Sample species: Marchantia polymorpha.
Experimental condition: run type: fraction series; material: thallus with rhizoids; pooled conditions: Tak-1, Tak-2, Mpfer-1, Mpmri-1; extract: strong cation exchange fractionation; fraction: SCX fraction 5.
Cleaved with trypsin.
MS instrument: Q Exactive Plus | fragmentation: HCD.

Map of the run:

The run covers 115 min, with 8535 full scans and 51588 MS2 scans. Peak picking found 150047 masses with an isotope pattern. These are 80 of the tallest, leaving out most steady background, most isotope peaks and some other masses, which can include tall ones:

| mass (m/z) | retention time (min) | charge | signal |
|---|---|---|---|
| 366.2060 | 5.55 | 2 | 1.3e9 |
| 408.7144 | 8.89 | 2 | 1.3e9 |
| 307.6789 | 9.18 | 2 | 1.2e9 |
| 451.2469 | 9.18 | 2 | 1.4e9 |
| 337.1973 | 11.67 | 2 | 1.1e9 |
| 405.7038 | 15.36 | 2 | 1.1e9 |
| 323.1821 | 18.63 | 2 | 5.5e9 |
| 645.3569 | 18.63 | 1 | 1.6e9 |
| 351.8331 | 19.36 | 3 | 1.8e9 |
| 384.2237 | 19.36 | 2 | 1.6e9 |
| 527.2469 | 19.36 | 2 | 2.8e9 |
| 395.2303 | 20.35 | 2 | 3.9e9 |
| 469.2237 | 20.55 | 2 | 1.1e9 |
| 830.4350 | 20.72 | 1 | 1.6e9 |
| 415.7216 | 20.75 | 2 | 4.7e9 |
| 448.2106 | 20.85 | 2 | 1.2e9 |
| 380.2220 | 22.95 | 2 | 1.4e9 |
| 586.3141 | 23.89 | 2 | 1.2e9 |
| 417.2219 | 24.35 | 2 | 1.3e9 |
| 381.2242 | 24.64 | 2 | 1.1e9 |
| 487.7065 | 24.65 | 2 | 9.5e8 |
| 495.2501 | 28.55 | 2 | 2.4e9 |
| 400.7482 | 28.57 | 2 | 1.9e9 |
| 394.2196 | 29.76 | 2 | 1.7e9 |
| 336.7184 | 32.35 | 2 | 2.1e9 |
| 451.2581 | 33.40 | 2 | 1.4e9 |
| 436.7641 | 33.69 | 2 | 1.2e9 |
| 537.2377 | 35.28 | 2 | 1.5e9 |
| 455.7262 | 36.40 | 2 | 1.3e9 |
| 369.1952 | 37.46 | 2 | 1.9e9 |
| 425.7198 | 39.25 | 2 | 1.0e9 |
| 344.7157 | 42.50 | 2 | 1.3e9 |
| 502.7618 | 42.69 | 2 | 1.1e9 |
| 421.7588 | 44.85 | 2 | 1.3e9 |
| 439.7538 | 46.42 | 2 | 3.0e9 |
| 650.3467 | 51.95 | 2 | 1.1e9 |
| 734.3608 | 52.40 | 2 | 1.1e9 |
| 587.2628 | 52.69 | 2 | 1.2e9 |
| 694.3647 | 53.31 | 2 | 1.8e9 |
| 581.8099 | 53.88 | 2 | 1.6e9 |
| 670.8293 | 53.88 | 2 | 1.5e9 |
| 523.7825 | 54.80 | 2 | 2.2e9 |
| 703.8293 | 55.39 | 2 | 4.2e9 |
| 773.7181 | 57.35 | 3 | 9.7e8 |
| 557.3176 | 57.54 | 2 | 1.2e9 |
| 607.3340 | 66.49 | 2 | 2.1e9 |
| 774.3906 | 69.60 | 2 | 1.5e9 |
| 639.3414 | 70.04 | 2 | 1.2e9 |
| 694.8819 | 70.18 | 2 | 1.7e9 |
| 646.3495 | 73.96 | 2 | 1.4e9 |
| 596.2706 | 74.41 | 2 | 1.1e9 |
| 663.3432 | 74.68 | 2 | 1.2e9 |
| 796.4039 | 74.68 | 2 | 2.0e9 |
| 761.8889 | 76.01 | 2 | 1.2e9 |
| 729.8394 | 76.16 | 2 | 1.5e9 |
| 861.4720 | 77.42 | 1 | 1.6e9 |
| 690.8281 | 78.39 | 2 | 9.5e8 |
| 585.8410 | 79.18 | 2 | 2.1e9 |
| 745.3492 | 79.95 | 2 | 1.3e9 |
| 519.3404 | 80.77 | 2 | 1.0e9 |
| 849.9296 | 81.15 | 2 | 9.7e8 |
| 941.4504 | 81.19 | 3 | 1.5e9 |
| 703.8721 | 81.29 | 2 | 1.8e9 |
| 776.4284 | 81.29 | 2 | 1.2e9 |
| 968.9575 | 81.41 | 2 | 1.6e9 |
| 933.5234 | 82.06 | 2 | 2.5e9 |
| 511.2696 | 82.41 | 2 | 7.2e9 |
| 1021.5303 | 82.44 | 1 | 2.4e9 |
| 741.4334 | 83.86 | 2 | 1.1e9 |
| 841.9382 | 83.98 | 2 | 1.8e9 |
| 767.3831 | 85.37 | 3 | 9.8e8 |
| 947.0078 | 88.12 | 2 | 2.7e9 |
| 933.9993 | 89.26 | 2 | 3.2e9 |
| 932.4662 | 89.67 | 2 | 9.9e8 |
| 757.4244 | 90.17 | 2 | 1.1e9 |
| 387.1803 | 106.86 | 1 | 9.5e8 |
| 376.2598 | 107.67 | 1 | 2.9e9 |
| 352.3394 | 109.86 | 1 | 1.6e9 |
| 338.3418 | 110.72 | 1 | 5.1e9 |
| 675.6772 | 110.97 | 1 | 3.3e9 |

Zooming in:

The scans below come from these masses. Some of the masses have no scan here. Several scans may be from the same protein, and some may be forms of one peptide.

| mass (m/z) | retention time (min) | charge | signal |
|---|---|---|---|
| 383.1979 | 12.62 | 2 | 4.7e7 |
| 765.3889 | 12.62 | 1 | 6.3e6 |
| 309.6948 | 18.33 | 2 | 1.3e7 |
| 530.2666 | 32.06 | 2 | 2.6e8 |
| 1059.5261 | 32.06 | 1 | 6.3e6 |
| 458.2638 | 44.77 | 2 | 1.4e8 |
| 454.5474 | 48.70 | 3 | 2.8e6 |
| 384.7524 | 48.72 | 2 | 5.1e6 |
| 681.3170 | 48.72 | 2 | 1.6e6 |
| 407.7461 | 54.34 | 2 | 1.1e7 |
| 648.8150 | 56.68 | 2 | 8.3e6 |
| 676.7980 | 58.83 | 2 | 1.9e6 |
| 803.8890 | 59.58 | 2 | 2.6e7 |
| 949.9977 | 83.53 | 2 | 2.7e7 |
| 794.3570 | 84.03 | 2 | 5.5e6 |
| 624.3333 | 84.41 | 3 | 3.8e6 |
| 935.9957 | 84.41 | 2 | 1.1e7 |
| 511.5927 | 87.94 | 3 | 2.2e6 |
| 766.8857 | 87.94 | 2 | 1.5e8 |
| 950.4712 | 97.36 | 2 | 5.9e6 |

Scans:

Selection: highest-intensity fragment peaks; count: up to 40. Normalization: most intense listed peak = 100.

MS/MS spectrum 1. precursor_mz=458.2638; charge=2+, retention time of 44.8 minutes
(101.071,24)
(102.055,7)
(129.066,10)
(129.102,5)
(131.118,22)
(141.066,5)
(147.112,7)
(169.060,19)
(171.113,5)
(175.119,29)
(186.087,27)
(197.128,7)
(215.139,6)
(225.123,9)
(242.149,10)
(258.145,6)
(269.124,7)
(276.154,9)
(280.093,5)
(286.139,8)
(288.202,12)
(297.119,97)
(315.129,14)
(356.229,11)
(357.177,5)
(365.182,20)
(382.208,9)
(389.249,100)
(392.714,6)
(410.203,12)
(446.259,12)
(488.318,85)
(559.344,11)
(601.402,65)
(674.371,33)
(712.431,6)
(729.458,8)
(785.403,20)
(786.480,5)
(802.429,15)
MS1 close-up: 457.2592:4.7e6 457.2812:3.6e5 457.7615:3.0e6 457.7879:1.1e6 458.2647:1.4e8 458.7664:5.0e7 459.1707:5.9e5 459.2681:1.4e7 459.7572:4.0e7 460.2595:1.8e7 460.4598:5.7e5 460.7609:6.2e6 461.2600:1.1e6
Annotation:
175.12 y1
288.20 y2
389.25 y3
488.32 y4
601.40 y5
729.46 y6
786.48 y7
315.13 b3
712.43 y6-NH3
356.23 y6-H2O^2
169.06 b2-H2O
297.12 b3-H2O
410.20 b4-H2O
102.06 a1
186.09 int. GQ
197.13 int. TL-H2O
215.14 int. TL
242.15 int. QL
101.07 immonium Q
Best match: EGQLVTLR 0.90

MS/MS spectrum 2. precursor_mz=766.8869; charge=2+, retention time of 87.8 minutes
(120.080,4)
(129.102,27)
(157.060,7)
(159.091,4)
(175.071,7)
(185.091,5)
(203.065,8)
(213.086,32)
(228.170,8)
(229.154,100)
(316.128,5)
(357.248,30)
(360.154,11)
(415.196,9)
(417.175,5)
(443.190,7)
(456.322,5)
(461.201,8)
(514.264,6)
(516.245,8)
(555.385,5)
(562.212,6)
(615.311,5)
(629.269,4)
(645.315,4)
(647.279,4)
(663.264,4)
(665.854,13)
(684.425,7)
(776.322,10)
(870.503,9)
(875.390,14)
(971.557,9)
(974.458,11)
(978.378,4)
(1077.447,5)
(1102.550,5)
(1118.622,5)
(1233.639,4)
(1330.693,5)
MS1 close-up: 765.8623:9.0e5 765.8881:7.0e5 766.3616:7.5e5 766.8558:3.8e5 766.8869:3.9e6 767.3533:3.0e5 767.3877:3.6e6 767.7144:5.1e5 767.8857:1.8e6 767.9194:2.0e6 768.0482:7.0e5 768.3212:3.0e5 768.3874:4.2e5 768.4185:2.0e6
Annotation:
229.15 y2
357.25 y3
456.32 y4
555.39 y5
684.43 y6
870.50 y7
971.56 y8
1118.62 y9
1233.64 y10
1330.69 y11
665.85 y11^2
203.07 b2
562.21 b5
663.26 b6
978.38 b8
1077.45 b9
175.07 a2
185.09 int. DP-CO
213.09 int. DP
228.17 int. VK
316.13 int. WE
360.15 int. PDF
415.20 int. WEV
417.18 int. TWE
461.20 int. PDFT
514.26 int. WEVV
516.25 int. TWEV
647.28 int. PDFTW
776.32 int. PDFTWE
120.08 immonium F
159.09 immonium W
Best match: SDPDFTWEVVKPL 0.99

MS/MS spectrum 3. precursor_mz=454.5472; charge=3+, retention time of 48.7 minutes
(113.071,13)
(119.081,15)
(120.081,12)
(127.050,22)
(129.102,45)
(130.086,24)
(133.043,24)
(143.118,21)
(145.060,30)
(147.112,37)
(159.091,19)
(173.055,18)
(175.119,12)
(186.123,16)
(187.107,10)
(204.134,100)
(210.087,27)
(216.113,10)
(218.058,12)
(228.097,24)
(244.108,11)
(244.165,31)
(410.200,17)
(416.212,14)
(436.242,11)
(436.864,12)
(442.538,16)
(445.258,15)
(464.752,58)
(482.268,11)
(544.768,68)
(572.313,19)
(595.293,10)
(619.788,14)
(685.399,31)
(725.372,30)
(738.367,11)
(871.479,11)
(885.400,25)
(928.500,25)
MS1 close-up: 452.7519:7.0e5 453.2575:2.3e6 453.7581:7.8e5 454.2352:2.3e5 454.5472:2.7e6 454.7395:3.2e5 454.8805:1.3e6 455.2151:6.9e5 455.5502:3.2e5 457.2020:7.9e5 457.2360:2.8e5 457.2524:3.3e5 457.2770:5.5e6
Annotation:
147.11 y1
204.13 y2
416.21 y4
572.31 y5
685.40 y6
871.48 y7
436.24 y7^2
928.50 y8
464.75 y8^2
544.77 y9^2
595.29 y10^2
173.06 b2
129.10 y1-H2O
130.09 y1-NH3
186.12 y2-H2O
187.11 y2-NH3
145.06 a2
216.11 int. GW-CO
218.06 int. C[Carbamidomethyl]G
244.11 int. GW
482.27 int. LRPD
133.04 immonium C(cam)
159.09 immonium W
Best match: DGTC[Carbamidomethyl]GWLRPDGK 0.99

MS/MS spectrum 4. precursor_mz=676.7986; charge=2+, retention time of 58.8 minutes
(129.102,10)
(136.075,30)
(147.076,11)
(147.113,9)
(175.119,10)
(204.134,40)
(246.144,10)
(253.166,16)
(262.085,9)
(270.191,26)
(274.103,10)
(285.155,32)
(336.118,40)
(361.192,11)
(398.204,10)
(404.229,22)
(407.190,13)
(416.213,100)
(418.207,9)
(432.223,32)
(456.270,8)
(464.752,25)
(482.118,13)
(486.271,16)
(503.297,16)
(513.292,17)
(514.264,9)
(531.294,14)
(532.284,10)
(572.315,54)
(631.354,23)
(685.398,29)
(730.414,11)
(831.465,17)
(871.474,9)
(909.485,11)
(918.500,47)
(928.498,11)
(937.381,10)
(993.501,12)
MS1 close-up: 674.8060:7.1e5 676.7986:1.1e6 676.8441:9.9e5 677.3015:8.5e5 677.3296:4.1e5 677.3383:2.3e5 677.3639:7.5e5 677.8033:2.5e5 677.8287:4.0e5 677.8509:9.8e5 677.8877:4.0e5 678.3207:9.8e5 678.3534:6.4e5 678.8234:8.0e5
Against scan 3, this peptide measures about 9.04 Da lighter. The peaks in common include scan 3's y1, y2, y4, y5, y6, y7, y8 and y8^2.
Annotation:
147.11 y1
204.13 y2
416.21 y4
572.32 y5
685.40 y6
871.47 y7
928.50 y8
464.75 y8^2
274.10 b3
482.12 b5
937.38 b8
129.10 y1-H2O
398.20 y4-H2O
456.27 int. WLR
513.29 int. GWLR
Best match: DGTC[Trioxidation]GWLRPDGK 0.90

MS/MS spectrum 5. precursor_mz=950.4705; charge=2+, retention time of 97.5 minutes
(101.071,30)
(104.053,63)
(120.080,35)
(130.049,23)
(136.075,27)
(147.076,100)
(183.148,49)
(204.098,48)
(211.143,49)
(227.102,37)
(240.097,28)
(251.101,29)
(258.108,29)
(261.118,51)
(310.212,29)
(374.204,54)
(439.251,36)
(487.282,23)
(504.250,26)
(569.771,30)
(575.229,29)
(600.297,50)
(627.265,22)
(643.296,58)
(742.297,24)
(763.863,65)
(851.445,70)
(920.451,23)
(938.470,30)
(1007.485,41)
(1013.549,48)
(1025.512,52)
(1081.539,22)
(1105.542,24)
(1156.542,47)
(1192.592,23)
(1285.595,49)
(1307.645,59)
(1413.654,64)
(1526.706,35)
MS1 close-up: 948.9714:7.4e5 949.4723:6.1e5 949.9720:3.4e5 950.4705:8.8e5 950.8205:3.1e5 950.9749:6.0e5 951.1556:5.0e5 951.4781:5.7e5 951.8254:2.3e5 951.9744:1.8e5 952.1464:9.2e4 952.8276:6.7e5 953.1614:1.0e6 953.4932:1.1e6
Annotation:
147.08 y1
204.10 y2
261.12 y3
374.20 y4
487.28 y5
851.45 b10
938.47 b11
1025.51 b12
1156.54 b13
1285.60 b14
1413.65 b15
1526.71 b16
130.05 y1-NH3
920.45 b11-H2O
1007.49 b12-H2O
183.15 int. PL-CO
211.14 int. PL
240.10 int. EQ-H2O
258.11 int. EQ
101.07 immonium Q
104.05 immonium M
Best match: VPAGMAGGPLSSMEQLIGGQ 0.98

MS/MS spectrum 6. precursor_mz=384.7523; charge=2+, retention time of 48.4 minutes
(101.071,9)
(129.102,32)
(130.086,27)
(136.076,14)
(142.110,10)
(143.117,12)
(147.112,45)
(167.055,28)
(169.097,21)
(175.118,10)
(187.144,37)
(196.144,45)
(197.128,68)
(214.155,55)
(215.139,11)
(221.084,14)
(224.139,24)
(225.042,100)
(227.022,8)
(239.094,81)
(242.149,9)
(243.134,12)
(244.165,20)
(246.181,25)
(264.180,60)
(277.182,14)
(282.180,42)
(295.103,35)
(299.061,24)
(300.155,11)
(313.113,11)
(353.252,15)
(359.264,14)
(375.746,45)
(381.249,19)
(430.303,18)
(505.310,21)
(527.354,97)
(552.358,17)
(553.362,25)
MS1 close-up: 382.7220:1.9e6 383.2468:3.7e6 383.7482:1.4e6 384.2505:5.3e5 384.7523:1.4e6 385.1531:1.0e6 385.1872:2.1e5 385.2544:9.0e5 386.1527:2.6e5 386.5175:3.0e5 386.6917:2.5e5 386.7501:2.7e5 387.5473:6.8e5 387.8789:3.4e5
Annotation:
147.11 y1
246.18 y2
359.26 y3
430.30 y4
527.35 y5
264.18 y5^2
242.15 b2
129.10 y1-H2O
130.09 y1-NH3
224.14 b2-H2O
505.31 b5-H2O
101.07 a1
214.16 a2
375.75 precursor-H2O^2
282.18 int. LPA
381.25 int. PALV
Best match: QLPALVK 0.98

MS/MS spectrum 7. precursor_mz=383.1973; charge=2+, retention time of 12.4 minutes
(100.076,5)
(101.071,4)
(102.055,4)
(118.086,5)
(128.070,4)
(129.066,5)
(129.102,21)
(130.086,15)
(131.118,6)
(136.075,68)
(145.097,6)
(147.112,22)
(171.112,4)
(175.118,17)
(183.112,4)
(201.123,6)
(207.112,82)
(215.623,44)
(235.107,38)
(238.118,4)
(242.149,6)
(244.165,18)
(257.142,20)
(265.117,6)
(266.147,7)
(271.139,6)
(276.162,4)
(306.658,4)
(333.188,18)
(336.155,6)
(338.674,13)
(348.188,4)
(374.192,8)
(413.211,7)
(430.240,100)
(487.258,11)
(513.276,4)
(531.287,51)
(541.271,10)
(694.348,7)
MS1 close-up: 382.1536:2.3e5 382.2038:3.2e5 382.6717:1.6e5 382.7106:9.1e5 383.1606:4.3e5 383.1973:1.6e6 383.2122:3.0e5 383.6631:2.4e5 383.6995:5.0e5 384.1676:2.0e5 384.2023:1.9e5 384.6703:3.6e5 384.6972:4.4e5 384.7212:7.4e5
Annotation:
175.12 y1
333.19 y3
430.24 y4
215.62 y4^2
531.29 y5
266.15 y5^2
694.35 y6
235.11 b2
336.16 b3
413.21 y4-NH3
513.28 y5-H2O
257.14 y5-H2O^2
338.67 y6-H2O^2
207.11 a2
374.19 precursor-H2O^2
265.12 int. YT
136.08 immonium Y
Best match: AYTPGTR 0.99

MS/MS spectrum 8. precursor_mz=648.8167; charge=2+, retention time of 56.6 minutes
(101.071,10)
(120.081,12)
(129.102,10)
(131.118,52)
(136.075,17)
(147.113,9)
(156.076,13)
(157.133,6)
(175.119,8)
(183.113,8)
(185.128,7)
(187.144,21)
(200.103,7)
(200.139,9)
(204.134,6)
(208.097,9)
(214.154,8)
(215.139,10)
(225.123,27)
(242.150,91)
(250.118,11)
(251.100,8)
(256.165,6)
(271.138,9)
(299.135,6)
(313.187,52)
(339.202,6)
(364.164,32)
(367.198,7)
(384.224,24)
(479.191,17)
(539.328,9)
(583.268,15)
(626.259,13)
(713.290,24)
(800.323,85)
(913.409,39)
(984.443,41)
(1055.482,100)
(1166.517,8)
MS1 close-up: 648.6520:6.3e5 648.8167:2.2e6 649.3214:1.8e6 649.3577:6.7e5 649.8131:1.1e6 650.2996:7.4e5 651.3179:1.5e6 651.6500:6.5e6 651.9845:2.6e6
Annotation:
147.11 y1
204.13 y2
364.16 y3
479.19 y4
626.26 y5
713.29 y6
800.32 y7
913.41 y8
984.44 y9
1055.48 y10
242.15 b2
313.19 b3
384.22 b4
129.10 y1-H2O
1166.52 y11-NH3
583.27 y11-H2O^2
225.12 b2-NH3
367.20 b4-NH3
214.15 a2
157.13 int. AI-CO
185.13 int. AI
200.10 int. QA
256.17 int. AAI
271.14 int. QAA
101.07 immonium Q
120.08 immonium F
Best match: LQAAISSFDC[Carbamidomethyl]GK 0.99

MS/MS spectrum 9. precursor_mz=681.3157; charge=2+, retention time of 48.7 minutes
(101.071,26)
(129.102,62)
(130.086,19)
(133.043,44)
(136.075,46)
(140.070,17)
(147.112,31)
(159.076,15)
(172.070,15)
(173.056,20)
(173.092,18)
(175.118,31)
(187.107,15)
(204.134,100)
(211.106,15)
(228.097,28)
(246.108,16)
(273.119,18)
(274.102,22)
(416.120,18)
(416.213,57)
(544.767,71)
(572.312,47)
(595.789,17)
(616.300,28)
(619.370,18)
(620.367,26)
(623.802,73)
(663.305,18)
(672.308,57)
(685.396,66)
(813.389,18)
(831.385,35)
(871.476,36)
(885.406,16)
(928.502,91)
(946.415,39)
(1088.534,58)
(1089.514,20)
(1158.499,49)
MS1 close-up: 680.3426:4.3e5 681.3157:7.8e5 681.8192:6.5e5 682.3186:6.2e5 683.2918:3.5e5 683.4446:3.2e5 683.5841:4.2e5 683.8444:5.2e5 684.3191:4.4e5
The same neutral mass as scan 3, in a different charge state and at about the same time. Recurring here: that scan's y1, y2, y4, y5, y6, y7, y8 and y9^2.
Annotation:
147.11 y1
204.13 y2
416.21 y4
572.31 y5
685.40 y6
871.48 y7
928.50 y8
1088.53 y9
544.77 y9^2
623.80 y11^2
173.06 b2
274.10 b3
946.42 b8
1158.50 b10
129.10 y1-H2O
130.09 y1-NH3
187.11 y2-NH3
416.12 b4-H2O
246.11 a3
672.31 precursor-H2O^2
159.08 int. GT
133.04 immonium C(cam)
Best match: DGTC[Carbamidomethyl]GWLRPDGK 0.99

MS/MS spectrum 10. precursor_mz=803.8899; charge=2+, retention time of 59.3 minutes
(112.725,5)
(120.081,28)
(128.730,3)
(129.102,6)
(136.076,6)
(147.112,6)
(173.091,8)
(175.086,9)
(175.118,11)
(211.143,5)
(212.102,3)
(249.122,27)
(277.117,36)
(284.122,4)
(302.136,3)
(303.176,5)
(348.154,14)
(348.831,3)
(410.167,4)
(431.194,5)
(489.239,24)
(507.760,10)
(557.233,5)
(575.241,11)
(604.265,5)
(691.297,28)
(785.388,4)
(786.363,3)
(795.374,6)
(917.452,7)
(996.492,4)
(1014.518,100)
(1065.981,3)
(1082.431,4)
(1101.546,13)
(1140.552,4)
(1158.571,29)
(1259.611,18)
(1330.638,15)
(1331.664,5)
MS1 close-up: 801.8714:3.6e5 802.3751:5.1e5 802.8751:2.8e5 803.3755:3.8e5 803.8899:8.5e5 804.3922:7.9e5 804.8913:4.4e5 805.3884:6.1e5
Annotation:
175.12 y1
303.18 y2
489.24 y4
604.27 y5
691.30 y6
1014.52 y9
507.76 y9^2
1101.55 y10
1158.57 y11
1259.61 y12
1330.64 y13
277.12 b2
348.15 b3
786.36 y7-H2O
1140.55 y11-H2O
431.19 b4-H2O
575.24 b6-H2O
785.39 b8-H2O
249.12 a2
795.37 precursor-NH3^2
173.09 int. AT
211.14 int. PI
120.08 immonium F
Best match: FEATGSPIISDGEQR 0.99

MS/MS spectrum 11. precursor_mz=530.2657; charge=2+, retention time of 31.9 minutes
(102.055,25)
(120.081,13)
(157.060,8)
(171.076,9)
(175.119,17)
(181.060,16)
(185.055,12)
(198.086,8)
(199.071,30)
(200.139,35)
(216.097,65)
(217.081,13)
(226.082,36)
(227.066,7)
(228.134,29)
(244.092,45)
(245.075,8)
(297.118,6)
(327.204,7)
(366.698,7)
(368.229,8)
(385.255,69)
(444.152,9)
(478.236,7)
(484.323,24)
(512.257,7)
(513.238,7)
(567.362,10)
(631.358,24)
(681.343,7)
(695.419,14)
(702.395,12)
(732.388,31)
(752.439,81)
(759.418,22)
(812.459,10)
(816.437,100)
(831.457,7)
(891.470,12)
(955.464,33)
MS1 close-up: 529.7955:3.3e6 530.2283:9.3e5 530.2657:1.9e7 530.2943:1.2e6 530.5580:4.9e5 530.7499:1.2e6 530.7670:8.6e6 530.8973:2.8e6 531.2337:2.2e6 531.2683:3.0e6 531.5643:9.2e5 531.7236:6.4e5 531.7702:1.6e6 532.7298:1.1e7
Annotation:
175.12 y1
385.26 y3
484.32 y4
631.36 y5
702.40 y6
759.42 y7
816.44 y8
244.09 b2
368.23 y3-NH3
567.36 y5-CH4SO
695.42 y7-CH4SO
752.44 y8-CH4SO
226.08 b2-H2O
227.07 b2-NH3
216.10 a2
102.06 immonium E
Best match: NEGGAM[Oxidation]VPIR 0.99

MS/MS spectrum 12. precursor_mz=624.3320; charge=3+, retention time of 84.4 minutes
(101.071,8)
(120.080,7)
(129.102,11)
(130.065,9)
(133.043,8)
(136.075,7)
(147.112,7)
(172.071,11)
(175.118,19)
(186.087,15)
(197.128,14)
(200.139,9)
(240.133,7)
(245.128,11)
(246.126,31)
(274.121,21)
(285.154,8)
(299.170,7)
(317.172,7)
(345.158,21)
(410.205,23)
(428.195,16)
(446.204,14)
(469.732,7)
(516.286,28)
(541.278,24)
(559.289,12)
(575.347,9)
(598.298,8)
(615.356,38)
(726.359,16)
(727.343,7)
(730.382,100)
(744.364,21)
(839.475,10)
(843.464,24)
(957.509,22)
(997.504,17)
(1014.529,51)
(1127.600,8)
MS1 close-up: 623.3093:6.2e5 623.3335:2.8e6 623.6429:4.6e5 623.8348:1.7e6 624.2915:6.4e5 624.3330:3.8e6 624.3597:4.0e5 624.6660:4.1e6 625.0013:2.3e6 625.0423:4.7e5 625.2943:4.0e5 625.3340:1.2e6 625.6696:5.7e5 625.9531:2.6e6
Annotation:
175.12 y1
516.29 y4
615.36 y5
730.38 y6
843.46 y7
957.51 y8
1014.53 y9
274.12 b2
345.16 b3
446.20 b4
559.29 b5
744.36 b7
997.50 y9-NH3
428.20 b4-H2O
541.28 b5-H2O
598.30 b6-H2O
726.36 b7-H2O
727.34 b7-NH3
133.04 a1
246.13 a2
172.07 int. GN
186.09 int. GQ
285.15 int. IGN
299.17 int. IGQ
101.07 immonium Q
Best match: C[Carbamidomethyl]LATIGQIGNIDVNNLR 0.99

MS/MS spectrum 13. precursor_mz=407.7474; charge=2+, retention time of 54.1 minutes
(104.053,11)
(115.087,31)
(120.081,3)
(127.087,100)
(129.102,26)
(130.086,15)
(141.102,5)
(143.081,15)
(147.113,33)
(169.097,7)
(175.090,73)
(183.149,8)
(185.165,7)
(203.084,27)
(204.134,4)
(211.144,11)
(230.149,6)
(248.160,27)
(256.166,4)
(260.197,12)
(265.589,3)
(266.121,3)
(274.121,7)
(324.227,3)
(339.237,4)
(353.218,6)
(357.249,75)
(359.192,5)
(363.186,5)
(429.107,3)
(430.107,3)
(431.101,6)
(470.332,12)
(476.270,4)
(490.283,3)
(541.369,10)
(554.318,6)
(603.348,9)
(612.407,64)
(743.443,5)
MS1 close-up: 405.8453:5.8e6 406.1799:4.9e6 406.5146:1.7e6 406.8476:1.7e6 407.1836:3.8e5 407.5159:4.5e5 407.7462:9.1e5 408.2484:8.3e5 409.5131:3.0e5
Annotation:
147.11 y1
260.20 y2
357.25 y3
470.33 y4
541.37 y5
612.41 y6
743.44 y7
203.08 b2
274.12 b3
129.10 y1-H2O
130.09 y1-NH3
339.24 y3-H2O
175.09 a2
115.09 int. AA-CO
143.08 int. AA
183.15 int. LP-CO
211.14 int. LP
256.17 int. AAL
324.23 int. LPL
353.22 int. AALP
104.05 immonium M
Best match: AMAALPLK 0.99

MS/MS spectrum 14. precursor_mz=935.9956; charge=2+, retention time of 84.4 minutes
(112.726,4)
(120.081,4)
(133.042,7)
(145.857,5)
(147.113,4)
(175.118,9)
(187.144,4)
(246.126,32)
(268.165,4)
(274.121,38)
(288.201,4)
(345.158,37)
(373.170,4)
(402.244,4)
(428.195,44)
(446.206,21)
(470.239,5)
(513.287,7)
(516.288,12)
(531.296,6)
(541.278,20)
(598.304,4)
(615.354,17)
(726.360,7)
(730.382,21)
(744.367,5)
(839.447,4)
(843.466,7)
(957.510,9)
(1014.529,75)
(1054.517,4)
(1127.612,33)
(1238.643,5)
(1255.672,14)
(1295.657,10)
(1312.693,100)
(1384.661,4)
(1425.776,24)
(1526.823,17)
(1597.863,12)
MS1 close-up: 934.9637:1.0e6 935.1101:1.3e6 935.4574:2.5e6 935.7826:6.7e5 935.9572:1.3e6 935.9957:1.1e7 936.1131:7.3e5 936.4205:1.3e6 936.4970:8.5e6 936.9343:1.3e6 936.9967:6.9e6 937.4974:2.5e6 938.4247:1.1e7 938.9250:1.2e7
Same neutral mass as scan 12, in a different charge state and at about the same time. The peaks in common include that scan's b7, y1, y4, y5, y6, y7, y8 and y9.
Annotation:
175.12 y1
288.20 y2
402.24 y3
516.29 y4
615.35 y5
730.38 y6
843.47 y7
957.51 y8
1014.53 y9
1127.61 y10
1255.67 y11
1312.69 y12
1425.78 y13
1526.82 y14
1597.86 y15
274.12 b2
345.16 b3
446.21 b4
744.37 b7
1295.66 y12-NH3
428.20 b4-H2O
541.28 b5-H2O
598.30 b6-H2O
726.36 b7-H2O
839.45 b8-H2O
133.04 a1
246.13 a2
Best match: C[Carbamidomethyl]LATIGQIGNIDVNNLR 0.99

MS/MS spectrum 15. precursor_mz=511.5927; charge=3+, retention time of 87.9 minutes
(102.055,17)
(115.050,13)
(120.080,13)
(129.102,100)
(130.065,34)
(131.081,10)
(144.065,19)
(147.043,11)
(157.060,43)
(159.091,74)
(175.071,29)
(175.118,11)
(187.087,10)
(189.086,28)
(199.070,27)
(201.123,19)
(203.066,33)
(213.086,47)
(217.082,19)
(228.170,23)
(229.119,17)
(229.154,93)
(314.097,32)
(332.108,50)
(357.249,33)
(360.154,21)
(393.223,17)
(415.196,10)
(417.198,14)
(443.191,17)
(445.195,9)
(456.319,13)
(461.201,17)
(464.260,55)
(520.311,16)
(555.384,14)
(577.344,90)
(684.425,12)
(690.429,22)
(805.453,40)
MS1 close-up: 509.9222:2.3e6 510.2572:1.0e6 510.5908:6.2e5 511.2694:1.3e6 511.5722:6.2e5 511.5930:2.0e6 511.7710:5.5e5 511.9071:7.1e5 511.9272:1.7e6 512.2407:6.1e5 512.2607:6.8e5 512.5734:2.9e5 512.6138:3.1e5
Same neutral mass as scan 2, in a different charge state and at about the same time. The peaks in common include scan 2's b2, y2, y3, y4, y5 and y6.
Annotation:
229.15 y2
357.25 y3
456.32 y4
555.38 y5
684.43 y6
203.07 b2
175.07 a2
360.15 int. PDF
415.20 int. WEV
461.20 int. PDFT
102.06 immonium E
120.08 immonium F
159.09 immonium W
Best match: SDPDFTWEVVKPL 0.99

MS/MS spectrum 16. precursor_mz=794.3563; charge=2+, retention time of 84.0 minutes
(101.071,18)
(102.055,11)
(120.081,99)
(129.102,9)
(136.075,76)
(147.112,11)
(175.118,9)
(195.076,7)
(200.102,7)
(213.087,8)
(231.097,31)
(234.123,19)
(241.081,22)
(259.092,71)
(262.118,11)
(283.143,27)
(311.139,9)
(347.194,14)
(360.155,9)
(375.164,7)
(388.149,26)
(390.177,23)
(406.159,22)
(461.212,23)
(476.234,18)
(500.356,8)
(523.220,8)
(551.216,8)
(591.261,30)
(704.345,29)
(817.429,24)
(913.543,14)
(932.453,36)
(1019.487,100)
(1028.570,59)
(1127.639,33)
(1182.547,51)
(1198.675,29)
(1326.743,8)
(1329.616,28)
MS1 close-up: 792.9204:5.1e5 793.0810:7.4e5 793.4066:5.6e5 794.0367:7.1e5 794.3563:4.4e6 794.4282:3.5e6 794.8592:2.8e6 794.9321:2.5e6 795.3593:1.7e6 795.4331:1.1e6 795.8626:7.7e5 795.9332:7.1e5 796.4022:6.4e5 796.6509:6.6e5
Annotation:
147.11 y1
347.19 y3
476.23 y4
591.26 y5
704.35 y6
817.43 y7
932.45 y8
1019.49 y9
1182.55 y10
1329.62 y11
259.09 b2
406.16 b3
129.10 y1-H2O
241.08 b2-H2O
388.15 b3-H2O
551.22 b4-H2O
102.06 a1
231.10 a2
283.14 int. FY-CO
311.14 int. FY
120.08 immonium F
136.08 immonium Y
Best match: EEFYSDLLDEAEK 0.99

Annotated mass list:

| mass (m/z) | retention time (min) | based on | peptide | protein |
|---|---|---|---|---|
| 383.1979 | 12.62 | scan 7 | AYTPGTR | rpl2 |
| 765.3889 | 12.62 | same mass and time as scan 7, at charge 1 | AYTPGTR | rpl2 |
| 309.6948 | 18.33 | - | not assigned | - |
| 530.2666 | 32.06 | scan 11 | NEGGAM[Oxidation]VPIR | S-adenosylmethionine synthase (A0A2R6VYI4) |
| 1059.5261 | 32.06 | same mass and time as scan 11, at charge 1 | NEGGAM[Oxidation]VPIR | S-adenosylmethionine synthase (A0A2R6VYI4) |
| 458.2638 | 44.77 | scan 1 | EGQLVTLR | rpl2 |
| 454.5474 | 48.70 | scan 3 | DGTC[Carbamidomethyl]GWLRPDGK | S-adenosylmethionine synthase (A0A2R6VYI4) |
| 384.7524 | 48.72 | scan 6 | QLPALVK | Cobalamin-independent methionine synthase MetE C-terminal/archaeal domain-containing protein (A0A2R6X9I8) |
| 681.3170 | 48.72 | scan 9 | DGTC[Carbamidomethyl]GWLRPDGK | S-adenosylmethionine synthase (A0A2R6VYI4) |
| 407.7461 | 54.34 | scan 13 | AMAALPLK | Cobalamin-independent methionine synthase MetE C-terminal/archaeal domain-containing protein (A0A2R6X9I8) |
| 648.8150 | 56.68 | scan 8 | LQAAISSFDC[Carbamidomethyl]GK | Cobalamin-independent methionine synthase MetE C-terminal/archaeal domain-containing protein (A0A2R6X9I8) |
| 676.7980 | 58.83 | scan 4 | DGTC[Trioxidation]GWLRPDGK | S-adenosylmethionine synthase (A0A2R6VYI4) |
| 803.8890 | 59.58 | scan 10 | FEATGSPIISDGEQR | Cobalamin-independent methionine synthase MetE C-terminal/archaeal domain-containing protein (A0A2R6X9I8) |
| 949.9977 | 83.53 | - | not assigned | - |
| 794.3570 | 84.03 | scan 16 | EEFYSDLLDEAEK | Cobalamin-independent methionine synthase MetE C-terminal/archaeal domain-containing protein (A0A2R6X9I8) |
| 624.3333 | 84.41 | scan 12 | C[Carbamidomethyl]LATIGQIGNIDVNNLR | a variant or close relative of rpl2 |
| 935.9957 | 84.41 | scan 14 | C[Carbamidomethyl]LATIGQIGNIDVNNLR | a variant or close relative of rpl2 |
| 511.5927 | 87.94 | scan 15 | SDPDFTWEVVKPL | S-adenosylmethionine synthase (A0A2R6VYI4) |
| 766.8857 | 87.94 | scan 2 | SDPDFTWEVVKPL | S-adenosylmethionine synthase (A0A2R6VYI4) |
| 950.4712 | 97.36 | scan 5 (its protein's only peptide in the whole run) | VPAGMAGGPLSSMEQLIGGQ | Uncharacterized protein (A0AAF6C119) (rests on one peptide) |

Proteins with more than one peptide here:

- Scans 1, 7, 12 and 14: 3 peptides of Large ribosomal subunit protein uL2c (rpl2, P06378) or of its close relatives.
- Scans 2, 3, 4, 9, 11 and 15: 3 peptides of S-adenosylmethionine synthase (MARPO_0657s0001, A0A2R6VYI4). These scans cover residues 158-169, 178-187 and 374-386 of its 393 residues.
- Scans 6, 8, 10, 13 and 16: 5 peptides of Cobalamin-independent methionine synthase MetE C-terminal/archaeal domain-containing protein (MARPO_0028s0065, A0A2R6X9I8). These scans cover residues 20-31, 52-66, 105-111, 129-136 and 161-173 of its 383 residues.